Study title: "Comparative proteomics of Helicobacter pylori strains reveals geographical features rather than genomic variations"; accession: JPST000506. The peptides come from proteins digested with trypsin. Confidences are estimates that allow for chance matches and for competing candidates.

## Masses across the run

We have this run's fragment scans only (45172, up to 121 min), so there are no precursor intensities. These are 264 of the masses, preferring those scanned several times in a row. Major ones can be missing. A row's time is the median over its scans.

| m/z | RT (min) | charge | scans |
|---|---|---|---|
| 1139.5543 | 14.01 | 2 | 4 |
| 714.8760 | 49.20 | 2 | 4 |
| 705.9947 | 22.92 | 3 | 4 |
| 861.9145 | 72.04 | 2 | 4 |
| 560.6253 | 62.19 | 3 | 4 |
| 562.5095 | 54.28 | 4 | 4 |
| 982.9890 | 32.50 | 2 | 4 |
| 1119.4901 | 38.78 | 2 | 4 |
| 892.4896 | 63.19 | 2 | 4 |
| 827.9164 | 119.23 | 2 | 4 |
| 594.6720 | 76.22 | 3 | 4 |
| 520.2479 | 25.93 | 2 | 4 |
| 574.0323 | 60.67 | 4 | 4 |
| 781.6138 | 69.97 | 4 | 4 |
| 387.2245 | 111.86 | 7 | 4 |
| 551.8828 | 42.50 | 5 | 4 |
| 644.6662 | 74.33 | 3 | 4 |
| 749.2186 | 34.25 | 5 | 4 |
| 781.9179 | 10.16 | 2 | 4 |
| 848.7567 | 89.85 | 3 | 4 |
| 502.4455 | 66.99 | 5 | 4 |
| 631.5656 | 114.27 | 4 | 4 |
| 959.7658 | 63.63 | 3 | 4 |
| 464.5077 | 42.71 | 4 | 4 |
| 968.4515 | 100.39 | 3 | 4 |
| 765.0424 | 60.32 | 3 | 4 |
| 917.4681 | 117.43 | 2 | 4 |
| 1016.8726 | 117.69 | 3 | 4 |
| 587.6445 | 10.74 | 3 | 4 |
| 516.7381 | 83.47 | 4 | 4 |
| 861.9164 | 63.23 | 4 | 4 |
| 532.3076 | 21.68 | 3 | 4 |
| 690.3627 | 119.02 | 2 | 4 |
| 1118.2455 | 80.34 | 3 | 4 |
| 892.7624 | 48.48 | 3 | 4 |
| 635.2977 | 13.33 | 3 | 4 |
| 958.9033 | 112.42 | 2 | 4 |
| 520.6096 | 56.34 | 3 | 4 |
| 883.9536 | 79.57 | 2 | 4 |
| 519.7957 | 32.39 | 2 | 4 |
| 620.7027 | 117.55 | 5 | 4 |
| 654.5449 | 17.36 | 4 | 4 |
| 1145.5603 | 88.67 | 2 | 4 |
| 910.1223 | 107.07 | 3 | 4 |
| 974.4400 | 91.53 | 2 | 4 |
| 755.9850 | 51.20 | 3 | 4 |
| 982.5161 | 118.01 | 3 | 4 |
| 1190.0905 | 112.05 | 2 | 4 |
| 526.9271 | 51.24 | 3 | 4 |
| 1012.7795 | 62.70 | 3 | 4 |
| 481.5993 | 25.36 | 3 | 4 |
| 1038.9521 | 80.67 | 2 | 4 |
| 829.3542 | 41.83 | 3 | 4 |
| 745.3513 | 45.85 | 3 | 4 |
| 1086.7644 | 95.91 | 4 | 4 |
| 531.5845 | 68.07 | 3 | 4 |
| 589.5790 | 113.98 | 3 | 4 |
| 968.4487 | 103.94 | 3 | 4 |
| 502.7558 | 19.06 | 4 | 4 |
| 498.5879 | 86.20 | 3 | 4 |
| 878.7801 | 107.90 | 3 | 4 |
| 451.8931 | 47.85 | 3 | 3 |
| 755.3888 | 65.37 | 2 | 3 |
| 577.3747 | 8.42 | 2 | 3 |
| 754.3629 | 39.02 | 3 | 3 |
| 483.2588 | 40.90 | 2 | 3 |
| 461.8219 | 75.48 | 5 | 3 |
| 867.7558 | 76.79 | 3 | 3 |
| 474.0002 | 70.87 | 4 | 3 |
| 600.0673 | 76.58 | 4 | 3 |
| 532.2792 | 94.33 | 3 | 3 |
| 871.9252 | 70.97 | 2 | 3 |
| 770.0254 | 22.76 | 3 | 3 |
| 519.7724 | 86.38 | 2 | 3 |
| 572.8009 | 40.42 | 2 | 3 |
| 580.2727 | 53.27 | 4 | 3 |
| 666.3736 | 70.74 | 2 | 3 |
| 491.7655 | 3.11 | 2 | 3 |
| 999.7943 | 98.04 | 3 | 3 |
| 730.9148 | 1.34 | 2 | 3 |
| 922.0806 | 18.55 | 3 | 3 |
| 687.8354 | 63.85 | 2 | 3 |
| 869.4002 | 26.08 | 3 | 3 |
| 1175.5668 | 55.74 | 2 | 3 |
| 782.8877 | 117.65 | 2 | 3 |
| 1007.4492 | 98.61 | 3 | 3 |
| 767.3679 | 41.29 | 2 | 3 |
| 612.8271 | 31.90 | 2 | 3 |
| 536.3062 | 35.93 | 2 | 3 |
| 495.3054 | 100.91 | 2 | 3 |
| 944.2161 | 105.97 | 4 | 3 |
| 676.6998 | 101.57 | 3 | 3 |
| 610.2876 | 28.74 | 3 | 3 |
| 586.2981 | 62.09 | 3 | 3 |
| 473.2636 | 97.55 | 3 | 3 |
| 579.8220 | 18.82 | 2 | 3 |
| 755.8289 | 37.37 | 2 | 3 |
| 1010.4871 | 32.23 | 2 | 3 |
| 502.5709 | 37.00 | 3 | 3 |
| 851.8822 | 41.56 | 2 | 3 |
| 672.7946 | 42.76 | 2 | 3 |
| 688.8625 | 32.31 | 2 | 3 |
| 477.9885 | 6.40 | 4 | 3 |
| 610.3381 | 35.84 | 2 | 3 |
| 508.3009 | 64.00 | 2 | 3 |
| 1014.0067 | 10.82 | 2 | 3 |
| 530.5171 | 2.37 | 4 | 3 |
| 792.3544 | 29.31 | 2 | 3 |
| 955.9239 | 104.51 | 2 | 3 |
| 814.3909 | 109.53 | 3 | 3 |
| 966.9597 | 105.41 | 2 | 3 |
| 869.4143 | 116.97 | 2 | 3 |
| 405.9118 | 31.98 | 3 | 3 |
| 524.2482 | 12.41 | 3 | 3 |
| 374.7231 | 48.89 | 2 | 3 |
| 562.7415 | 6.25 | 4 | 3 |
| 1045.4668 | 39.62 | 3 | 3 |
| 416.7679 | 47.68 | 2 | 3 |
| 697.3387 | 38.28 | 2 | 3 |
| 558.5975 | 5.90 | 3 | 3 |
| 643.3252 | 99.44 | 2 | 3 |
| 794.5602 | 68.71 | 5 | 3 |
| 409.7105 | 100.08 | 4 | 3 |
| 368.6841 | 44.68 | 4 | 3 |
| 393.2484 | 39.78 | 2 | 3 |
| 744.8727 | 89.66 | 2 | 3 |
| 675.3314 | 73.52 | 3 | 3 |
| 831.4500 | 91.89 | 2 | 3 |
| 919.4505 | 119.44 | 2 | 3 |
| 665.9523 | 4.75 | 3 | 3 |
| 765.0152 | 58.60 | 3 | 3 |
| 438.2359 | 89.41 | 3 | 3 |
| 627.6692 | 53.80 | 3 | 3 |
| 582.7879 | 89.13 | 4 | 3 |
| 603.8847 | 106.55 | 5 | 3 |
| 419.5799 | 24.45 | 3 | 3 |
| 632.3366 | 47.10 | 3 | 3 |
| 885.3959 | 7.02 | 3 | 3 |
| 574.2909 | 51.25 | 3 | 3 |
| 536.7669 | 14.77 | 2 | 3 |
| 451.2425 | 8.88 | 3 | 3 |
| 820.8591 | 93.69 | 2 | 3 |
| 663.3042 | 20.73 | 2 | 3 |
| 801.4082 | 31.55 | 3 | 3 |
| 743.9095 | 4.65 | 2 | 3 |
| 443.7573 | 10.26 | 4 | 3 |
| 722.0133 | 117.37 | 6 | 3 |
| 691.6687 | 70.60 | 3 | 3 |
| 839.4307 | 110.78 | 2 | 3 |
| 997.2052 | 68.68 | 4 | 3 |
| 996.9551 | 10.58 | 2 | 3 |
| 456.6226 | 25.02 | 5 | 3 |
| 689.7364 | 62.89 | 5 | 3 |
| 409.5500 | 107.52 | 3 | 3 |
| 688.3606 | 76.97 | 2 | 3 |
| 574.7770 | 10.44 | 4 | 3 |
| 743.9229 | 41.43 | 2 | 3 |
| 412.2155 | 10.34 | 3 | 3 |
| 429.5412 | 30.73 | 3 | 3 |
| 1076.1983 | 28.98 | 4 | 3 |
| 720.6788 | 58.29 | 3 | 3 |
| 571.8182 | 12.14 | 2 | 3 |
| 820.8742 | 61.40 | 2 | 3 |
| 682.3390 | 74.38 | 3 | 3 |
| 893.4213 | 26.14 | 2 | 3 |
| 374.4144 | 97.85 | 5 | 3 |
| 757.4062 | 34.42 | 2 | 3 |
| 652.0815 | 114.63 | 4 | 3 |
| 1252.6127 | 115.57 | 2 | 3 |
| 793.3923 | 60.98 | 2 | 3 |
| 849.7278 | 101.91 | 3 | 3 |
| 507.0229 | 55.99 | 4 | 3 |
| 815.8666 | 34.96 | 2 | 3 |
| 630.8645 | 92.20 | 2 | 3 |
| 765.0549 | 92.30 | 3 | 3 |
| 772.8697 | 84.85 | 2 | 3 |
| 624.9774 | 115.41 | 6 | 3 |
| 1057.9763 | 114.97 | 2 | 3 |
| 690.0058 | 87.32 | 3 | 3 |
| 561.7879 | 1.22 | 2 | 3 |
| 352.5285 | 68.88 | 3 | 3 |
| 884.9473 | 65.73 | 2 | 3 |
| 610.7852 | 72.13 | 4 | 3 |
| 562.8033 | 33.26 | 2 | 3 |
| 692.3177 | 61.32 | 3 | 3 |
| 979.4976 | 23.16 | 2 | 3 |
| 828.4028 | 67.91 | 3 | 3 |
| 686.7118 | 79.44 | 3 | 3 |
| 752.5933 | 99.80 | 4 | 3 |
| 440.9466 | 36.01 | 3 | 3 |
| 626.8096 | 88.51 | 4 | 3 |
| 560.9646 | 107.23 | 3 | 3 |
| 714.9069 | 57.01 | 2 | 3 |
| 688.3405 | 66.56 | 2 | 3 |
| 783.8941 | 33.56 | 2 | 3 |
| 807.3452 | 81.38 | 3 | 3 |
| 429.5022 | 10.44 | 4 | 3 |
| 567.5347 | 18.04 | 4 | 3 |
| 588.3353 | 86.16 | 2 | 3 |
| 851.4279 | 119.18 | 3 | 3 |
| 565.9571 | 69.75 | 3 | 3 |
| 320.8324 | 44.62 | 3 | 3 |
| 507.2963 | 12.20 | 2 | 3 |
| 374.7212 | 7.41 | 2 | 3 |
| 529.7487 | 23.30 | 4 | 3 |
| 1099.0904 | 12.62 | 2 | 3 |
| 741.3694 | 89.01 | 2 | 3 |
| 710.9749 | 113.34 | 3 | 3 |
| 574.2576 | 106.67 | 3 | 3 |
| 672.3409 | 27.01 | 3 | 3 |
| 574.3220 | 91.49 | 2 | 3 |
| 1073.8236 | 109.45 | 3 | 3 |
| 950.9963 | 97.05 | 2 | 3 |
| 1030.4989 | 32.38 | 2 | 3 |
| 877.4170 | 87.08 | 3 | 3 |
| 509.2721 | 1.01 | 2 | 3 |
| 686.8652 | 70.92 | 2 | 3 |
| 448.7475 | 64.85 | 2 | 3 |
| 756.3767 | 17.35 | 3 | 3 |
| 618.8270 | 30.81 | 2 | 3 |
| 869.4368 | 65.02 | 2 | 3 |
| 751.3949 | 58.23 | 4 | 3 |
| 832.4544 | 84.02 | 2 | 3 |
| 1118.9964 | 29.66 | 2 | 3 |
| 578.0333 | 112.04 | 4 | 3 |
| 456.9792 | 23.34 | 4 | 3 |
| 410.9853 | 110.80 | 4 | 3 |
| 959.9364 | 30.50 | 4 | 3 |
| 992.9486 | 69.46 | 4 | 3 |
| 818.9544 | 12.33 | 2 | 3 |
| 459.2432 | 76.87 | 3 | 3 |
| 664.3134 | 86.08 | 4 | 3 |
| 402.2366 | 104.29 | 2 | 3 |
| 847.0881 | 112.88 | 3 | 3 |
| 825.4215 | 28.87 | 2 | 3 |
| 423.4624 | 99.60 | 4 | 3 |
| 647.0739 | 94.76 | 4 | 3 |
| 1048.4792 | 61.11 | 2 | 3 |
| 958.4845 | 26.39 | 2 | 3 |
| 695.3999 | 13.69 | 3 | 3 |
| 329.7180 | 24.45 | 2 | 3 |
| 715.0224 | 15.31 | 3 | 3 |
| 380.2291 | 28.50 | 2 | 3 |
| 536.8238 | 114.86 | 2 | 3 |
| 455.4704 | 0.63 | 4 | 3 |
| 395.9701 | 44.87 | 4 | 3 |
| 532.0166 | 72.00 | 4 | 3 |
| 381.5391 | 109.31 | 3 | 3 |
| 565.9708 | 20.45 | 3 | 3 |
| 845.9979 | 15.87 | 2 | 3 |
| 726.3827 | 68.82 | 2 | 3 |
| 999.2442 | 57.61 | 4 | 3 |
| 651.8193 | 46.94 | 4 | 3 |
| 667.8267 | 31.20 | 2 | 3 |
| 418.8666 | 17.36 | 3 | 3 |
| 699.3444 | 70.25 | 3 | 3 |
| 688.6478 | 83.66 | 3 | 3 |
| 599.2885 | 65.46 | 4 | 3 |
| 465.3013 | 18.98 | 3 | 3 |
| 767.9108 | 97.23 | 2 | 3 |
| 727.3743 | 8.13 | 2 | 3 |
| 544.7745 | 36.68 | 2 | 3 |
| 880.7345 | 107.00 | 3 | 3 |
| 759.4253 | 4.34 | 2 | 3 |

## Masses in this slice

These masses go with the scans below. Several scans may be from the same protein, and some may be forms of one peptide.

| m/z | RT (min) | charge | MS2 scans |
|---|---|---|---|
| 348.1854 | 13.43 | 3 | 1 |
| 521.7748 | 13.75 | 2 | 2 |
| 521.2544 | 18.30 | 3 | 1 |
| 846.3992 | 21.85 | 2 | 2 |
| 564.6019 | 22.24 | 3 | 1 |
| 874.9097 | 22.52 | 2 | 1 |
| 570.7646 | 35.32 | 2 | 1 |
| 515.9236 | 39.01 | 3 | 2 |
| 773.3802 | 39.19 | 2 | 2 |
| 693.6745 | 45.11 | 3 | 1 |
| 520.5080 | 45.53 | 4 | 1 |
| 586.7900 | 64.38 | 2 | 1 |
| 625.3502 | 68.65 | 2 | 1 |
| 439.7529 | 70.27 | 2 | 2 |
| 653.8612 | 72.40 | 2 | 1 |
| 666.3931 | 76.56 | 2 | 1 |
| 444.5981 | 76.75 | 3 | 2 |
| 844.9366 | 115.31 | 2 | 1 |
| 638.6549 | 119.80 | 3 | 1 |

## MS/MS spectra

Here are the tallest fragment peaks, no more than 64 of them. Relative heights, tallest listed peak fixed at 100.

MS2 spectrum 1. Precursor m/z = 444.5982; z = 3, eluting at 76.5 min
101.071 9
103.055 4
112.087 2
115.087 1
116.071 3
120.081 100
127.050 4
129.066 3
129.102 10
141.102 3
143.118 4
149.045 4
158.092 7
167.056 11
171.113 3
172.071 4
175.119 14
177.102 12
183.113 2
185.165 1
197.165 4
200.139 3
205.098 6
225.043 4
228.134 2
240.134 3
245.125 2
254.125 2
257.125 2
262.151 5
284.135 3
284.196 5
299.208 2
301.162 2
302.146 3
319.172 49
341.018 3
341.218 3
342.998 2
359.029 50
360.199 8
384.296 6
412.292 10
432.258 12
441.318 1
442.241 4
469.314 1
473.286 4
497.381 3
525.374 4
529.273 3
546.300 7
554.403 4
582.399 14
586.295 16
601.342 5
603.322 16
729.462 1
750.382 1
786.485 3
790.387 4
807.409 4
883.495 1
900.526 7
ID: KLGIIGFGNIGSR
Reliability: very strong, 99%
From: D-3-phosphoglycerate dehydrogenase (F7218_05910, A0A1Q9G2Z5)
Fragment ions:
112.087  immonium R-17
120.081  immonium F
141.102  b3-18^2
143.118  internal LG-28
158.092  y1-17
171.113  internal LG
172.071  internal GN
175.119  y1
177.102  internal GF-28
200.139  internal NI-28
205.098  internal GF
228.134  internal NI
245.125  y2-17
262.151  y2
284.196  internal LGI
299.208  b3
301.162  y3-18
302.146  y3-17
319.172  y3
341.218  internal GIIG
384.296  a4
412.292  b4
432.258  y4
497.381  a5
525.374  b5
529.273  y5-17
546.300  y5
554.403  a6
582.399  b6
586.295  y6-17
603.322  y6
729.462  b7
750.382  y7
786.485  b8
790.387  y8-17
807.409  y8
883.495  b9-17
900.526  b9

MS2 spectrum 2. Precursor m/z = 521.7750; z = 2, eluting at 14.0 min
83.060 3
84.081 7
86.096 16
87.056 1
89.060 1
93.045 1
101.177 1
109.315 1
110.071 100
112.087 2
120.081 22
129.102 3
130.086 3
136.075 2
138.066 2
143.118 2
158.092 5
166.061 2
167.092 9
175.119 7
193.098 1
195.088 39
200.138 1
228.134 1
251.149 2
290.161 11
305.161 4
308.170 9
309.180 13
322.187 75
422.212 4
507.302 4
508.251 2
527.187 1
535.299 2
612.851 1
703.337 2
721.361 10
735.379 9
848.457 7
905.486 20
ID: HGINIADFR
Reliability: very strong, 99%
From: D-3-phosphoglycerate dehydrogenase (F7218_05910, A0A1Q9G2Z5)
Fragment ions:
86.096  immonium L/I
87.056  immonium N
110.071  immonium H
112.087  immonium R-17
120.081  immonium F
158.092  y1-17
167.092  a2
175.119  y1
195.088  b2
200.138  internal IN-28
228.134  internal IN
290.161  b3-18
305.161  y2-17
308.170  b3
322.187  y2
422.212  b4
507.302  a5
508.251  y4
535.299  b5
721.361  b7
735.379  y6
848.457  y7
905.486  y8

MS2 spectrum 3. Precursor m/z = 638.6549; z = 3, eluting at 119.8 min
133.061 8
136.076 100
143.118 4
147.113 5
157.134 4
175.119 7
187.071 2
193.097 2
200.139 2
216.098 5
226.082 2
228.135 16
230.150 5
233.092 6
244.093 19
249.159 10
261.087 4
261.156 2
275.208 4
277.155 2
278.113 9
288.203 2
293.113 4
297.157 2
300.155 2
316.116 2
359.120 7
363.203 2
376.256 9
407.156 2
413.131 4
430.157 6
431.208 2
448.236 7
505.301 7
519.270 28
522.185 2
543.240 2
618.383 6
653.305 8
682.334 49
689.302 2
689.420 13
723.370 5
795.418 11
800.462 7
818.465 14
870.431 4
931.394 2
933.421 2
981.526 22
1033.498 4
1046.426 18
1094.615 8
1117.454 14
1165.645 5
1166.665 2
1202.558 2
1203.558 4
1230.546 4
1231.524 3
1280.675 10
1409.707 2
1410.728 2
ID: GGLYNEDALYEALETKK
Reliability: very strong, 99%
From: D-3-phosphoglycerate dehydrogenase (F7218_05910, A0A1Q9G2Z5)
Fragment ions:
136.076  immonium Y
147.113  y1
187.071  internal DA
200.139  a3
216.098  internal NE-28
226.082  internal NE-18
228.135  b3
230.150  internal TK
244.093  internal NE
249.159  internal LY-28
275.208  y2
277.155  internal LY
278.113  internal YN
293.113  internal YE
300.155  internal DAL
316.116  internal EDA
359.120  internal NED
376.256  y3
407.156  internal YNE
430.157  internal NEDA
505.301  y4
522.185  internal YNED
618.383  y5
689.420  y6
818.465  y7
981.526  y8
1094.615  y9
1165.645  y10
1280.675  y11
1409.707  y12

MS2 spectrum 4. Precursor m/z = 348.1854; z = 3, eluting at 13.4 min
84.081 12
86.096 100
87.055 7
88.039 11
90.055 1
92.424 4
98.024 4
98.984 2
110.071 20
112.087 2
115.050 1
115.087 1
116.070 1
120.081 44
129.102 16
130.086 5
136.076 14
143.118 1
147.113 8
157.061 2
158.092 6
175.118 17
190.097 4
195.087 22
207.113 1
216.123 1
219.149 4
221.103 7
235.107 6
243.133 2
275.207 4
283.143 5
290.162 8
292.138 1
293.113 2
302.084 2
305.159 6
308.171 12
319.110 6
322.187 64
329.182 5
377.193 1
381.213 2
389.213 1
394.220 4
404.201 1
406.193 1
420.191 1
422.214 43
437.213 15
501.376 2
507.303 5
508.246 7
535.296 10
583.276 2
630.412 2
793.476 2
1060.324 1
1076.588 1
Same neutral mass as scan 2, in a different charge state. The peaks in common include that scan's b2, b3, b4, b5, y1, y2 and y4.
ID: HGINIADFR
Reliability: very strong, 99%
From: D-3-phosphoglycerate dehydrogenase (F7218_05910, A0A1Q9G2Z5)
Fragment ions:
86.096  immonium L/I
87.055  immonium N
88.039  immonium D
110.071  immonium H
112.087  immonium R-17
120.081  immonium F
158.092  y1-17
175.118  y1
195.087  b2
290.162  b3-18
305.159  y2-17
308.171  b3
322.187  y2
394.220  a4
404.201  b4-18
420.191  y3-17
422.214  b4
437.213  y3
507.303  a5
508.246  y4
535.296  b5

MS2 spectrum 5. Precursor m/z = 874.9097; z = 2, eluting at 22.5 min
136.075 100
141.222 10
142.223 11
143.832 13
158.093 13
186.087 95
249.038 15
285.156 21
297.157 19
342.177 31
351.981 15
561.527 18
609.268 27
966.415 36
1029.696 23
ID: (+57.02)-AGVGVDNIDLESC(+57.02)SQK
Reliability: weak, 40%
Not ruled out: anything else - weak, 60%
From: D-3-phosphoglycerate dehydrogenase (F7218_05910, A0A1Q9G2Z5), if the peptide is right
Fragment ions:
158.093  a2
186.087  b2
285.156  b3
342.177  b4
609.268  y5
966.415  y8

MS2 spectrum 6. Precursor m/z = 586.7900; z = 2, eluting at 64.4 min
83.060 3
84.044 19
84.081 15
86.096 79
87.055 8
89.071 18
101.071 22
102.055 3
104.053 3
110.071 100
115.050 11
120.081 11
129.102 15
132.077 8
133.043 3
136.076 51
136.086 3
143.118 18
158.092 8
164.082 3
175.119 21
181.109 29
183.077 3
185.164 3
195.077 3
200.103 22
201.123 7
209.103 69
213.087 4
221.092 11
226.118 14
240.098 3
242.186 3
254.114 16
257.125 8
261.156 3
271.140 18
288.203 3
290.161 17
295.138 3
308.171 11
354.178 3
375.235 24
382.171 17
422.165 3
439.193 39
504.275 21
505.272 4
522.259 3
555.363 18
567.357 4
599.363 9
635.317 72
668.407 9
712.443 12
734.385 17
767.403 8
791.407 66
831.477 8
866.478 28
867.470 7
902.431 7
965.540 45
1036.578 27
ID: (-17.03)-QAAQGVMESLR
Reliability: very strong, 99%
From: D-3-phosphoglycerate dehydrogenase (F7218_05910, A0A1Q9G2Z5)
Fragment ions:
84.044  a1
86.096  immonium L/I
101.071  immonium Q
102.055  immonium E
104.053  immonium M
158.092  y1-17
175.119  y1
183.077  b2
226.118  a3
254.114  b3
257.125  internal AQG
271.140  internal AAQ
288.203  y2
354.178  a4
375.235  y3
382.171  b4
422.165  b5-17
439.193  b5
504.275  y4
635.317  y5
734.385  y6
791.407  y7
902.431  y8-17

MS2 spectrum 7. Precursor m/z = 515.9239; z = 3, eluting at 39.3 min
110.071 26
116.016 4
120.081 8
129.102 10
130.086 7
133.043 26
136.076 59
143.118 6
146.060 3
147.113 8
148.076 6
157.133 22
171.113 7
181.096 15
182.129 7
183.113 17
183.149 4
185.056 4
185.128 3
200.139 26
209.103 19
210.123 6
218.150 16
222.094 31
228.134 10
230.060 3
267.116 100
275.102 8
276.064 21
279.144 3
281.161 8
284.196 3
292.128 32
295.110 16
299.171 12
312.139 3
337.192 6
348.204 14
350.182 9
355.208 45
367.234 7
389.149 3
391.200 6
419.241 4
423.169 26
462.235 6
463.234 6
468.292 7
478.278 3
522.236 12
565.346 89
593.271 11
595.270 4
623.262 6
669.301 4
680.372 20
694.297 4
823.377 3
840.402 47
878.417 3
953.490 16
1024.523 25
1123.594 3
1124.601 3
ID: MYQVAIC(+57.02)DPIHAK
Reliability: very strong, 99%
From: D-3-phosphoglycerate dehydrogenase (F7218_05910, A0A1Q9G2Z5)
Fragment ions:
110.071  immonium H
129.102  y1-18
130.086  y1-17
133.043  immonium C(cam)
136.076  immonium Y
143.118  internal VA-28
147.113  y1
157.133  internal AI-28
171.113  internal VA
185.128  internal AI
200.139  y2-18
209.103  internal HA
218.150  y2
228.134  internal QV
267.116  a2
276.064  internal C(+57.02)D
284.196  internal VAI
292.128  internal YQ
295.110  b2
299.171  internal QVA
348.204  internal PIH
355.208  y3
389.149  internal IC(+57.02)D
391.200  internal YQV
419.241  internal PIHA
423.169  b3
462.235  internal YQVA
468.292  y4
522.236  b4
565.346  y5
593.271  b5
680.372  y6
823.377  y7-17
840.402  y7
953.490  y8
1024.523  y9
1123.594  y10
1124.601  y10+i

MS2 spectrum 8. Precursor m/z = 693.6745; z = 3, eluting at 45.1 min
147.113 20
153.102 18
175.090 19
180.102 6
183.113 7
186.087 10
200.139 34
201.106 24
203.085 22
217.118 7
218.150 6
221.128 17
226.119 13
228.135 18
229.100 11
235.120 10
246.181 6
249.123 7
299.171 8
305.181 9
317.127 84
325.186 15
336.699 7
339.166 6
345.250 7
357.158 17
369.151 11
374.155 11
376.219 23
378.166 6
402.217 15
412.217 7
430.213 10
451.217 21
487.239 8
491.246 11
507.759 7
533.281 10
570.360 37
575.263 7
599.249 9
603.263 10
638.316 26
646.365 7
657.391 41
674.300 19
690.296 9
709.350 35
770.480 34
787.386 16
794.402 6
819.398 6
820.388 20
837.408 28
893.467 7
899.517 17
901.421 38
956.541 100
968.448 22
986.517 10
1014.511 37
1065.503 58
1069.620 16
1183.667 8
ID: GSSHPHALNLPMQAFDASAK
Reliability: very strong, 99%
From: D-3-phosphoglycerate dehydrogenase (F7218_05910, A0A1Q9G2Z5)
Fragment ions:
147.113  y1
180.102  y4-17^2
200.139  y2-18
218.150  y2
299.171  internal ALN
305.181  y3
325.186  internal NLP
357.158  internal PMQ
369.151  b4
376.219  y4
451.217  b9^2
491.246  y5
507.759  b10^2
533.281  internal PHALN
575.263  internal PMQAF
603.263  b6
638.316  y6
646.365  internal PHALNL
674.300  b7
690.296  internal PMQAFD
709.350  y7
787.386  b8
819.398  y8-18
820.388  y8-17
837.408  y8
901.421  b9
968.448  y9
986.517  a10
1014.511  b10
1065.503  y10
Apparently also in the isolation window: MANLGEISPQVVK [z=2] - b2 203.085, y2 246.181, b3 317.127, y3 345.250, b4 430.213, y5 570.360, y6 657.391, y7 770.480, y8 899.517, y9 956.541, y10 1069.620, y11 1183.667

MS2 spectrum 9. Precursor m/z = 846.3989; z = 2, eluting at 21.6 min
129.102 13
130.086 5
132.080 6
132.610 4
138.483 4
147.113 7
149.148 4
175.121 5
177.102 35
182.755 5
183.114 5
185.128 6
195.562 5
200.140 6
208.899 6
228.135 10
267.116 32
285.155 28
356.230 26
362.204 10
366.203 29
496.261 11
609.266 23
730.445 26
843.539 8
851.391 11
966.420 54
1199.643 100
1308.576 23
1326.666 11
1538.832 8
ID: AGVGVDNIDLESC(+57.02)SQK
Reliability: very strong, 99%
From: D-3-phosphoglycerate dehydrogenase (F7218_05910, A0A1Q9G2Z5)
Fragment ions:
129.102  y1-18
130.086  y1-17
147.113  y1
200.140  a3
228.135  b3
285.155  b4
362.204  y3
609.266  y5
851.391  y7
966.420  y8
1308.576  y11

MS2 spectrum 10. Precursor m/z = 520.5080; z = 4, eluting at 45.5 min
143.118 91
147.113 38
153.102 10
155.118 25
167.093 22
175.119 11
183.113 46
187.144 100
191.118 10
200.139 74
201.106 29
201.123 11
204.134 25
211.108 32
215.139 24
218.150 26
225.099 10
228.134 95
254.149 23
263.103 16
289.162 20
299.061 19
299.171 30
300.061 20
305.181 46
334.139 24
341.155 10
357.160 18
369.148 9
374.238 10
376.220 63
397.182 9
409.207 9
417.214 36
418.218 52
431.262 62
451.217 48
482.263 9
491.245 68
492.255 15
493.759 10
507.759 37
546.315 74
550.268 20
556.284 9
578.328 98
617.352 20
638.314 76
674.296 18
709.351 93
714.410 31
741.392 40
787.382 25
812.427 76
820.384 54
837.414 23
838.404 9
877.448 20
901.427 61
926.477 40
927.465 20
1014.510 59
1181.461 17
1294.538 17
Same neutral mass as scan 8, in a different charge state and at about the same time. The peaks in common include that scan's y1, y2, y3, y4, y5, y6, y7 and y8.
ID: GSSHPHALNLPMQAFDASAK
Reliability: very strong, 99%
From: D-3-phosphoglycerate dehydrogenase (F7218_05910, A0A1Q9G2Z5)
Fragment ions:
147.113  y1
200.139  y2-18
201.123  y2-17
218.150  y2
299.171  internal ALN
305.181  y3
334.139  internal AFD
341.155  a4
357.160  internal PMQ
369.148  b4
376.220  y4
451.217  b9^2
491.245  y5
507.759  b10^2
556.284  b11^2
638.314  y6
674.296  b7
709.351  y7
787.382  b8
820.384  y8-17
837.414  y8
901.427  b9
1014.510  b10

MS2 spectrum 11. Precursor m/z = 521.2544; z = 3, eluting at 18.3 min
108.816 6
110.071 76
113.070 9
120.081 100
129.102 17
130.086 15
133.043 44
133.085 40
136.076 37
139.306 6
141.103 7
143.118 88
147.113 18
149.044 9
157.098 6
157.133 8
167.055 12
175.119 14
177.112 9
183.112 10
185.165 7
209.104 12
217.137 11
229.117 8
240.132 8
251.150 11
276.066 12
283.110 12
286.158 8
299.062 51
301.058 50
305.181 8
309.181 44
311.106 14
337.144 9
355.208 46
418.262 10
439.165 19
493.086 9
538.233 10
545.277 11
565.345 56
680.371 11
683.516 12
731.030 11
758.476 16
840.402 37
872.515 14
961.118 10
Against scan 7, this peptide measures about 15.99 Da heavier. Recurring here: that scan's y1, y3, y5, y6 and y7. Shifted by that mass: that scan's b2 to 311.106, b3 to 439.165, b4 to 538.233.
ID: M(+15.99)YQVAIC(+57.02)DPIHAK
Reliability: very strong, 99%
From: D-3-phosphoglycerate dehydrogenase (F7218_05910, A0A1Q9G2Z5)
Fragment ions:
110.071  immonium H
129.102  y1-18
130.086  y1-17
133.043  immonium C(cam)
136.076  immonium Y
147.113  y1
283.110  a2
311.106  b2
355.208  y3
439.165  b3
538.233  b4
565.345  y5
680.371  y6
840.402  y7

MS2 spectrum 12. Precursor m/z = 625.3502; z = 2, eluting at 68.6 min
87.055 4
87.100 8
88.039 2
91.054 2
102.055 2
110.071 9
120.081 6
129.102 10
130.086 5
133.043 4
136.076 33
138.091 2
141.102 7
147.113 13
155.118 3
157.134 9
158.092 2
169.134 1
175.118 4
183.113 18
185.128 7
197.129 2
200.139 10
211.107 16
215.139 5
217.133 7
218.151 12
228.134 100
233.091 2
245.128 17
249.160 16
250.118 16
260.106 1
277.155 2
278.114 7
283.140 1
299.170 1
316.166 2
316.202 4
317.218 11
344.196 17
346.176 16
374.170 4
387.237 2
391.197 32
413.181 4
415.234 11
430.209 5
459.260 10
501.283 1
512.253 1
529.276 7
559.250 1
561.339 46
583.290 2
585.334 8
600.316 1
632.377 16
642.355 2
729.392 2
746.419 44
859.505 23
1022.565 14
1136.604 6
ID: INYINAPFVAK
Reliability: very strong, 99%
From: D-3-phosphoglycerate dehydrogenase (F7218_05910, A0A1Q9G2Z5)
Fragment ions:
87.055  immonium N
120.081  immonium F
129.102  y1-18
130.086  y1-17
136.076  immonium Y
147.113  y1
200.139  a2
211.107  b2-17
217.133  internal PF-28
218.151  y2
228.134  b2
245.128  internal PF
249.160  internal YI-28
250.118  internal NY-28
277.155  internal YI
278.114  internal NY
283.140  internal NAP
299.170  internal INA
316.166  internal APF
317.218  y3
344.196  internal PFV
374.170  b3-17
391.197  b3
415.234  internal APFV
430.209  internal NAPF
561.339  y5
600.316  b5-18
632.377  y6
729.392  y7-17
746.419  y7
859.505  y8
1022.565  y9
1136.604  y10

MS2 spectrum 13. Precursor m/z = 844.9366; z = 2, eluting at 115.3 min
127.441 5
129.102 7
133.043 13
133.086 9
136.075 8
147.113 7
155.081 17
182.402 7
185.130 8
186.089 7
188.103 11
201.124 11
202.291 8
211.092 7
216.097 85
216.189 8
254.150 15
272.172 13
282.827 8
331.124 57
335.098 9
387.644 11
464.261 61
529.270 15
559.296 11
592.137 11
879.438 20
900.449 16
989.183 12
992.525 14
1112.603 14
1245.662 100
ID: NTDIPGVIGSVGN(+0.98)AFAR
Reliability: moderate, 70%
Not ruled out: anything else - very weak, 30%
From: D-3-phosphoglycerate dehydrogenase (F7218_05910, A0A1Q9G2Z5), if the peptide is right
Fragment ions:
155.081  internal PG
188.103  a2
216.097  b2
254.150  internal PGV
331.124  b3
464.261  y4
879.438  y9
992.525  y10
1245.662  y13

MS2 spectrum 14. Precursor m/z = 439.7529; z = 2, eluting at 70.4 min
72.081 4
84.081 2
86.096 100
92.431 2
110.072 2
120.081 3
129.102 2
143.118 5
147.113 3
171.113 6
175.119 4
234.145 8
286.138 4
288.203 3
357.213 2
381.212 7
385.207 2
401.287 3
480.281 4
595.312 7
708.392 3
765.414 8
ID: LGIDVFSK
Reliability: very strong, 99%
From: D-3-phosphoglycerate dehydrogenase (F7218_05910, A0A1Q9G2Z5)
Fragment ions:
72.081  immonium V
84.081  immonium K-17
86.096  immonium L/I
120.081  immonium F
129.102  y1-18
143.118  a2
147.113  y1
171.113  b2
234.145  y2
286.138  internal GID
381.212  y3
385.207  internal GIDV
480.281  y4
595.312  y5
708.392  y6
765.414  y7

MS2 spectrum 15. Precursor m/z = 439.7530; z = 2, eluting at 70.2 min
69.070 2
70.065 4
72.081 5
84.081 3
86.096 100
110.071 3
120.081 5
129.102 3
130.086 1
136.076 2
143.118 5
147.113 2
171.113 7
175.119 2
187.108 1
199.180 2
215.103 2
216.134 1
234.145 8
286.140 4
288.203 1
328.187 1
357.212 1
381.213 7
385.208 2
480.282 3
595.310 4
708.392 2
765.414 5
The same precursor as scan 14 and at about the same time. Recurring here: that scan's b2, y1, y2, y3, y4, y5, y6 and y7.
ID: LGIDVFSK
Reliability: very strong, 99%
From: D-3-phosphoglycerate dehydrogenase (F7218_05910, A0A1Q9G2Z5)
Fragment ions:
72.081  immonium V
84.081  immonium K-17
86.096  immonium L/I
120.081  immonium F
129.102  y1-18
130.086  y1-17
143.118  a2
147.113  y1
171.113  b2
187.108  internal DV-28
215.103  internal DV
216.134  y2-18
234.145  y2
286.140  internal GID
328.187  internal IDV
381.213  y3
385.208  internal GIDV
480.282  y4
595.310  y5
708.392  y6
765.414  y7

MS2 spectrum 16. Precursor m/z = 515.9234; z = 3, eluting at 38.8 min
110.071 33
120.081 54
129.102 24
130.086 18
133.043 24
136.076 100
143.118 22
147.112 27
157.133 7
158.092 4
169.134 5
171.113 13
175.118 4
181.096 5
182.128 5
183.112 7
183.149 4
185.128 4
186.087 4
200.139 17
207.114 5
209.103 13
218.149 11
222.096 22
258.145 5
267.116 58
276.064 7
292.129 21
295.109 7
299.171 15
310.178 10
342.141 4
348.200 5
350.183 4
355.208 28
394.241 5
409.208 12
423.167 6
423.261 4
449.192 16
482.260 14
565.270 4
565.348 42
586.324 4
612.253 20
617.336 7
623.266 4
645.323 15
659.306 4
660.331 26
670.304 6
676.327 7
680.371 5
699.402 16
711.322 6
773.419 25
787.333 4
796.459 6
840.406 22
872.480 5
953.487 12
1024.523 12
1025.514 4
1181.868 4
The same precursor as scan 7. The peaks in common include scan 7's y1, y2, y3, y5, y6, y7, y8 and y9.
ID: MYQVAIC(+57.02)DPIHAK
Reliability: very strong, 99%
From: D-3-phosphoglycerate dehydrogenase (F7218_05910, A0A1Q9G2Z5)
Fragment ions:
110.071  immonium H
129.102  y1-18
130.086  y1-17
133.043  immonium C(cam)
136.076  immonium Y
143.118  internal VA-28
147.112  y1
157.133  internal AI-28
171.113  internal VA
185.128  internal AI
200.139  y2-18
209.103  internal HA
218.149  y2
267.116  a2
276.064  internal C(+57.02)D
292.129  internal YQ
295.109  b2
299.171  internal QVA
348.200  internal PIH
355.208  y3
423.167  b3
565.348  y5
680.371  y6
840.406  y7
953.487  y8
1024.523  y9

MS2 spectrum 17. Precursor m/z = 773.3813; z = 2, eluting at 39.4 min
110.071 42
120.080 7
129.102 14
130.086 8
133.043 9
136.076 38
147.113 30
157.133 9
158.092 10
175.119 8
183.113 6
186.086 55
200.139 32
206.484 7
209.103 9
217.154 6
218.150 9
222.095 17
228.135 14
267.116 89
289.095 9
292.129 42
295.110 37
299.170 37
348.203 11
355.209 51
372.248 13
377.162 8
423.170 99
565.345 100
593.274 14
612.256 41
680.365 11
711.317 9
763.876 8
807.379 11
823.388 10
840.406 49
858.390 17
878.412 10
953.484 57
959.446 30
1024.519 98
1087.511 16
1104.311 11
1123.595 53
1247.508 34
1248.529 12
Same neutral mass as scan 16, at another charge. Recurring here: that scan's y1, y2, y3, y5, y6, y7, y8 and y9.
ID: MYQVAIC(+57.02)DPIHAK
Reliability: very strong, 99%
From: D-3-phosphoglycerate dehydrogenase (F7218_05910, A0A1Q9G2Z5)
Fragment ions:
110.071  immonium H
129.102  y1-18
130.086  y1-17
133.043  immonium C(cam)
136.076  immonium Y
147.113  y1
200.139  y2-18
209.103  internal HA
218.150  y2
228.135  internal QV
267.116  a2
292.129  internal YQ
295.110  b2
299.170  internal QVA
348.203  internal PIH
355.209  y3
423.170  b3
565.345  y5
593.274  b5
680.365  y6
840.406  y7
953.484  y8
1024.519  y9
1123.595  y10

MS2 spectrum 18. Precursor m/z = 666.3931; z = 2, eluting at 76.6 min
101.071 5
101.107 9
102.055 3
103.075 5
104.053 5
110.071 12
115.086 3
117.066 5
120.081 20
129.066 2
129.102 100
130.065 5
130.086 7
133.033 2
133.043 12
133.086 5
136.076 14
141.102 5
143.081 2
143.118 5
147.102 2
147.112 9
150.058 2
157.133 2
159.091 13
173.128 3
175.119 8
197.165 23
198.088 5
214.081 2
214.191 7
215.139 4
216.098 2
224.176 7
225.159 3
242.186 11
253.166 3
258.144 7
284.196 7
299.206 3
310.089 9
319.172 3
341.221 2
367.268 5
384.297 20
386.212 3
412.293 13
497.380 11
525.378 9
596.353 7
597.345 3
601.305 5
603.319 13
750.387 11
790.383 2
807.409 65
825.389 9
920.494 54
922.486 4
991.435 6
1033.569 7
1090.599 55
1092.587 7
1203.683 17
Same neutral mass as scan 1, at another charge and at about the same time. The peaks in common include that scan's b3, b4, b5, y1, y3, y6, y7 and y8.
ID: KLGIIGFGNIGSR
Reliability: very strong, 99%
From: D-3-phosphoglycerate dehydrogenase (F7218_05910, A0A1Q9G2Z5)
Fragment ions:
101.107  a1
120.081  immonium F
175.119  y1
214.191  a2
224.176  b2-18
225.159  b2-17
242.186  b2
258.144  internal IGS
284.196  internal LGI
299.206  b3
319.172  y3
341.221  internal GIIG
384.297  a4
412.293  b4
497.380  a5
525.378  b5
603.319  y6
750.387  y7
790.383  y8-17
807.409  y8
920.494  y9
1033.569  y10
1090.599  y11
1203.683  y12

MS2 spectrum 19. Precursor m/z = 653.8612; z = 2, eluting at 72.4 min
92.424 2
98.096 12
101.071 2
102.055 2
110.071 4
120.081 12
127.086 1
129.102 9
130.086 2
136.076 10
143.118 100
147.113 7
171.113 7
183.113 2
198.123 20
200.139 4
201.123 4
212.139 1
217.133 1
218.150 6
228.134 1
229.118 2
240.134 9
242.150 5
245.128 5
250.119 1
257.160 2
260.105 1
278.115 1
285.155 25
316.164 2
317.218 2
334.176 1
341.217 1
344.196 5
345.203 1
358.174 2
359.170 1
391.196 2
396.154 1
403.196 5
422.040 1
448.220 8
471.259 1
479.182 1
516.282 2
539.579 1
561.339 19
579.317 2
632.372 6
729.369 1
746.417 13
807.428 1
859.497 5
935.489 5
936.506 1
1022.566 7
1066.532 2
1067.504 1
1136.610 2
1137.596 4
Against scan 12, this peptide measures about 57.02 Da heavier. Shared peaks include that scan's y2, y3, y5, y6, y7, y8, y9 and y10. Moved by the same mass: scan 12's b2 to 285.155, b3 to 448.220.
ID: (+57.02)-INYINAPFVAK
Reliability: strong, 85%
Not ruled out: anything else - very weak, 15%
From: D-3-phosphoglycerate dehydrogenase (F7218_05910, A0A1Q9G2Z5)
Fragment ions:
120.081  immonium F
129.102  y1-18
130.086  y1-17
136.076  immonium Y
143.118  a1
147.113  y1
171.113  b1
200.139  y2-18
201.123  y2-17
217.133  internal PF-28
218.150  y2
228.134  internal IN
245.128  internal PF
250.119  internal NY-28
257.160  a2
278.115  internal NY
285.155  b2
316.164  internal APF
317.218  y3
344.196  internal PFV
391.196  internal NYI
448.220  b3
561.339  y5
632.372  y6
746.417  y7
859.497  y8
1022.566  y9
1136.610  y10

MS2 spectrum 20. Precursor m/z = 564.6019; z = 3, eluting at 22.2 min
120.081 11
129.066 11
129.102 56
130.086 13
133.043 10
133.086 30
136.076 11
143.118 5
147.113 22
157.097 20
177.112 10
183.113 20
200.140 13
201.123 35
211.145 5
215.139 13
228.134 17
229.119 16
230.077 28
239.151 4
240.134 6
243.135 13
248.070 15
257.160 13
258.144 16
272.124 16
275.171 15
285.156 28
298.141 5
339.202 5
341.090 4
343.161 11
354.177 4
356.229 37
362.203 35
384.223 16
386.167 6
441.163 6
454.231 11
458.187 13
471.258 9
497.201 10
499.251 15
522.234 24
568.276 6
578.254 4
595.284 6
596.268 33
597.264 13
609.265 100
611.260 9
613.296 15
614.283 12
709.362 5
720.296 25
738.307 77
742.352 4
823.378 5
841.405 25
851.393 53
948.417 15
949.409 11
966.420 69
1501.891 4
Same neutral mass as scan 9, at another charge. Shared peaks include that scan's b3, b4, y1, y3, y5, y7 and y8.
ID: AGVGVDNIDLESC(+57.02)SQK
Reliability: very strong, 99%
From: D-3-phosphoglycerate dehydrogenase (F7218_05910, A0A1Q9G2Z5)
Fragment ions:
129.066  b2
129.102  y1-18
130.086  y1-17
133.043  immonium C(cam)
147.113  y1
157.097  internal GV
200.140  a3
201.123  internal ID-28
215.139  internal LE-28
228.134  b3
229.119  internal ID
230.077  internal DN
243.135  internal LE
248.070  internal SC(+57.02)
257.160  y2-18
258.144  y2-17
272.124  internal GVD
275.171  y2
285.156  b4
343.161  internal DNI
356.229  a5
362.203  y3
384.223  b5
386.167  internal GVDN
458.187  internal DNID
471.258  a6
499.251  b6
522.234  y4
595.284  b7-18
596.268  b7-17
609.265  y5
613.296  b7
720.296  y6-18
738.307  y6
841.405  b9
851.393  y7
948.417  y8-18
966.420  y8

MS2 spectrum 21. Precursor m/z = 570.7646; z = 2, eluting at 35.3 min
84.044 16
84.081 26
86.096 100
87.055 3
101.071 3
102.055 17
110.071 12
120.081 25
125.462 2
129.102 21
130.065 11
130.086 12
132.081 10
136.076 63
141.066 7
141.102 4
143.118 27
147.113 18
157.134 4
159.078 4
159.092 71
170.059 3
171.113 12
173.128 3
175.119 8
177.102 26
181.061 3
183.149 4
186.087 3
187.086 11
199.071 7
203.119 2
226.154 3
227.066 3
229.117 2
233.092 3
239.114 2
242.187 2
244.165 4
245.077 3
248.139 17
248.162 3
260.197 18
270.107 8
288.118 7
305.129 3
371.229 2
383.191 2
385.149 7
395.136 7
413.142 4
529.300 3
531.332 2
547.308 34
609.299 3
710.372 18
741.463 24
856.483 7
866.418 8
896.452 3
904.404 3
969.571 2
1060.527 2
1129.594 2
ID: EDWYGTELK
Reliability: very strong, 99%
From: D-3-phosphoglycerate dehydrogenase (F7218_05910, A0A1Q9G2Z5)
Fragment ions:
84.044  immonium E-18
84.081  immonium K-17
86.096  immonium L/I
102.055  a1
129.102  y1-18
130.086  y1-17
136.076  immonium Y
141.066  internal GT-18
147.113  y1
159.078  internal GT
159.092  immonium W
227.066  b2-18
242.187  y2-18
245.077  b2
260.197  y2
270.107  internal GTE-18
288.118  internal GTE
371.229  y3-18
413.142  b3-18
529.300  y5-18
547.308  y5
710.372  y6
896.452  y7

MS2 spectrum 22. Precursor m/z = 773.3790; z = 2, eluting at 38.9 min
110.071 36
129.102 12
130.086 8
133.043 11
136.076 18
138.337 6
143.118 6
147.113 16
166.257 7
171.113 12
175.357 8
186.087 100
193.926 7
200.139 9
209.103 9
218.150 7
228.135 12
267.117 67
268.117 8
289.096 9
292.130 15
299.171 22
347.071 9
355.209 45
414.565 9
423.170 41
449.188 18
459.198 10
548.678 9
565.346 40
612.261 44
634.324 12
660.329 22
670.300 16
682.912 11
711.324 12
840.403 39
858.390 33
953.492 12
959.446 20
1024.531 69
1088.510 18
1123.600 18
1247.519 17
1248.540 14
Same precursor as scan 17. Recurring here: scan 17's y1, y2, y3, y5, y7, y8, y9 and y10.
ID: MYQVAIC(+57.02)DPIHAK
Reliability: very strong, 99%
From: D-3-phosphoglycerate dehydrogenase (F7218_05910, A0A1Q9G2Z5)
Fragment ions:
110.071  immonium H
129.102  y1-18
130.086  y1-17
133.043  immonium C(cam)
136.076  immonium Y
143.118  internal VA-28
147.113  y1
171.113  internal VA
200.139  y2-18
209.103  internal HA
218.150  y2
228.135  internal QV
267.117  a2
292.130  internal YQ
299.171  internal QVA
355.209  y3
423.170  b3
565.346  y5
840.403  y7
953.492  y8
1024.531  y9
1123.600  y10

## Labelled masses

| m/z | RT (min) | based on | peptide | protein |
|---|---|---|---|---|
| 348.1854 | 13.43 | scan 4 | HGINIADFR | D-3-phosphoglycerate dehydrogenase (A0A1Q9G2Z5) |
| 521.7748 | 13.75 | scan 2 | HGINIADFR | D-3-phosphoglycerate dehydrogenase (A0A1Q9G2Z5) |
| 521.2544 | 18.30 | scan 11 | M(+15.99)YQVAIC(+57.02)DPIHAK | D-3-phosphoglycerate dehydrogenase (A0A1Q9G2Z5) |
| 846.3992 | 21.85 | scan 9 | AGVGVDNIDLESC(+57.02)SQK | D-3-phosphoglycerate dehydrogenase (A0A1Q9G2Z5) |
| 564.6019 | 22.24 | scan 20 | AGVGVDNIDLESC(+57.02)SQK | D-3-phosphoglycerate dehydrogenase (A0A1Q9G2Z5) |
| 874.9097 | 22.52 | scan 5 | (+57.02)-AGVGVDNIDLESC(+57.02)SQK (only a guess) | D-3-phosphoglycerate dehydrogenase (A0A1Q9G2Z5), if the peptide is right |
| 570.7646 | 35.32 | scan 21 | EDWYGTELK | D-3-phosphoglycerate dehydrogenase (A0A1Q9G2Z5) |
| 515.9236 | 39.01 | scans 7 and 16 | MYQVAIC(+57.02)DPIHAK | D-3-phosphoglycerate dehydrogenase (A0A1Q9G2Z5) |
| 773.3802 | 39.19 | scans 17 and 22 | MYQVAIC(+57.02)DPIHAK | D-3-phosphoglycerate dehydrogenase (A0A1Q9G2Z5) |
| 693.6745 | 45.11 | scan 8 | GSSHPHALNLPMQAFDASAK | D-3-phosphoglycerate dehydrogenase (A0A1Q9G2Z5) |
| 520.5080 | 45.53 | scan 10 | GSSHPHALNLPMQAFDASAK | D-3-phosphoglycerate dehydrogenase (A0A1Q9G2Z5) |
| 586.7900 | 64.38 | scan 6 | (-17.03)-QAAQGVMESLR | D-3-phosphoglycerate dehydrogenase (A0A1Q9G2Z5) |
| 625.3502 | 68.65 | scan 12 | INYINAPFVAK | D-3-phosphoglycerate dehydrogenase (A0A1Q9G2Z5) |
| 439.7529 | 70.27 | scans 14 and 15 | LGIDVFSK | D-3-phosphoglycerate dehydrogenase (A0A1Q9G2Z5) |
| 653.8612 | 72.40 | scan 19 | (+57.02)-INYINAPFVAK | D-3-phosphoglycerate dehydrogenase (A0A1Q9G2Z5) |
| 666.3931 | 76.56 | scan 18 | KLGIIGFGNIGSR | D-3-phosphoglycerate dehydrogenase (A0A1Q9G2Z5) |
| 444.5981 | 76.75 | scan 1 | KLGIIGFGNIGSR | D-3-phosphoglycerate dehydrogenase (A0A1Q9G2Z5) |
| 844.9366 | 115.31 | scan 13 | NTDIPGVIGSVGN(+0.98)AFAR (uncertain) | D-3-phosphoglycerate dehydrogenase (A0A1Q9G2Z5), if the peptide is right |
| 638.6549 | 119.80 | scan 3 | GGLYNEDALYEALETKK | D-3-phosphoglycerate dehydrogenase (A0A1Q9G2Z5) |

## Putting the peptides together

- Scans 1, 2, 3, 4, 6, 7, 8, 9, 10, 11, 12, 14, 15, 16, 17, 18, 19, 20, 21 and 22: 10 peptides of D-3-phosphoglycerate dehydrogenase (F7218_05910, A0A1Q9G2Z5). These scans cover residues 1-13, 72-87, 133-141, 144-156, 234-250, 254-261, 295-325, 381-391 and 475-483 of its 524 residues. Scans 5 and 13 may belong here too.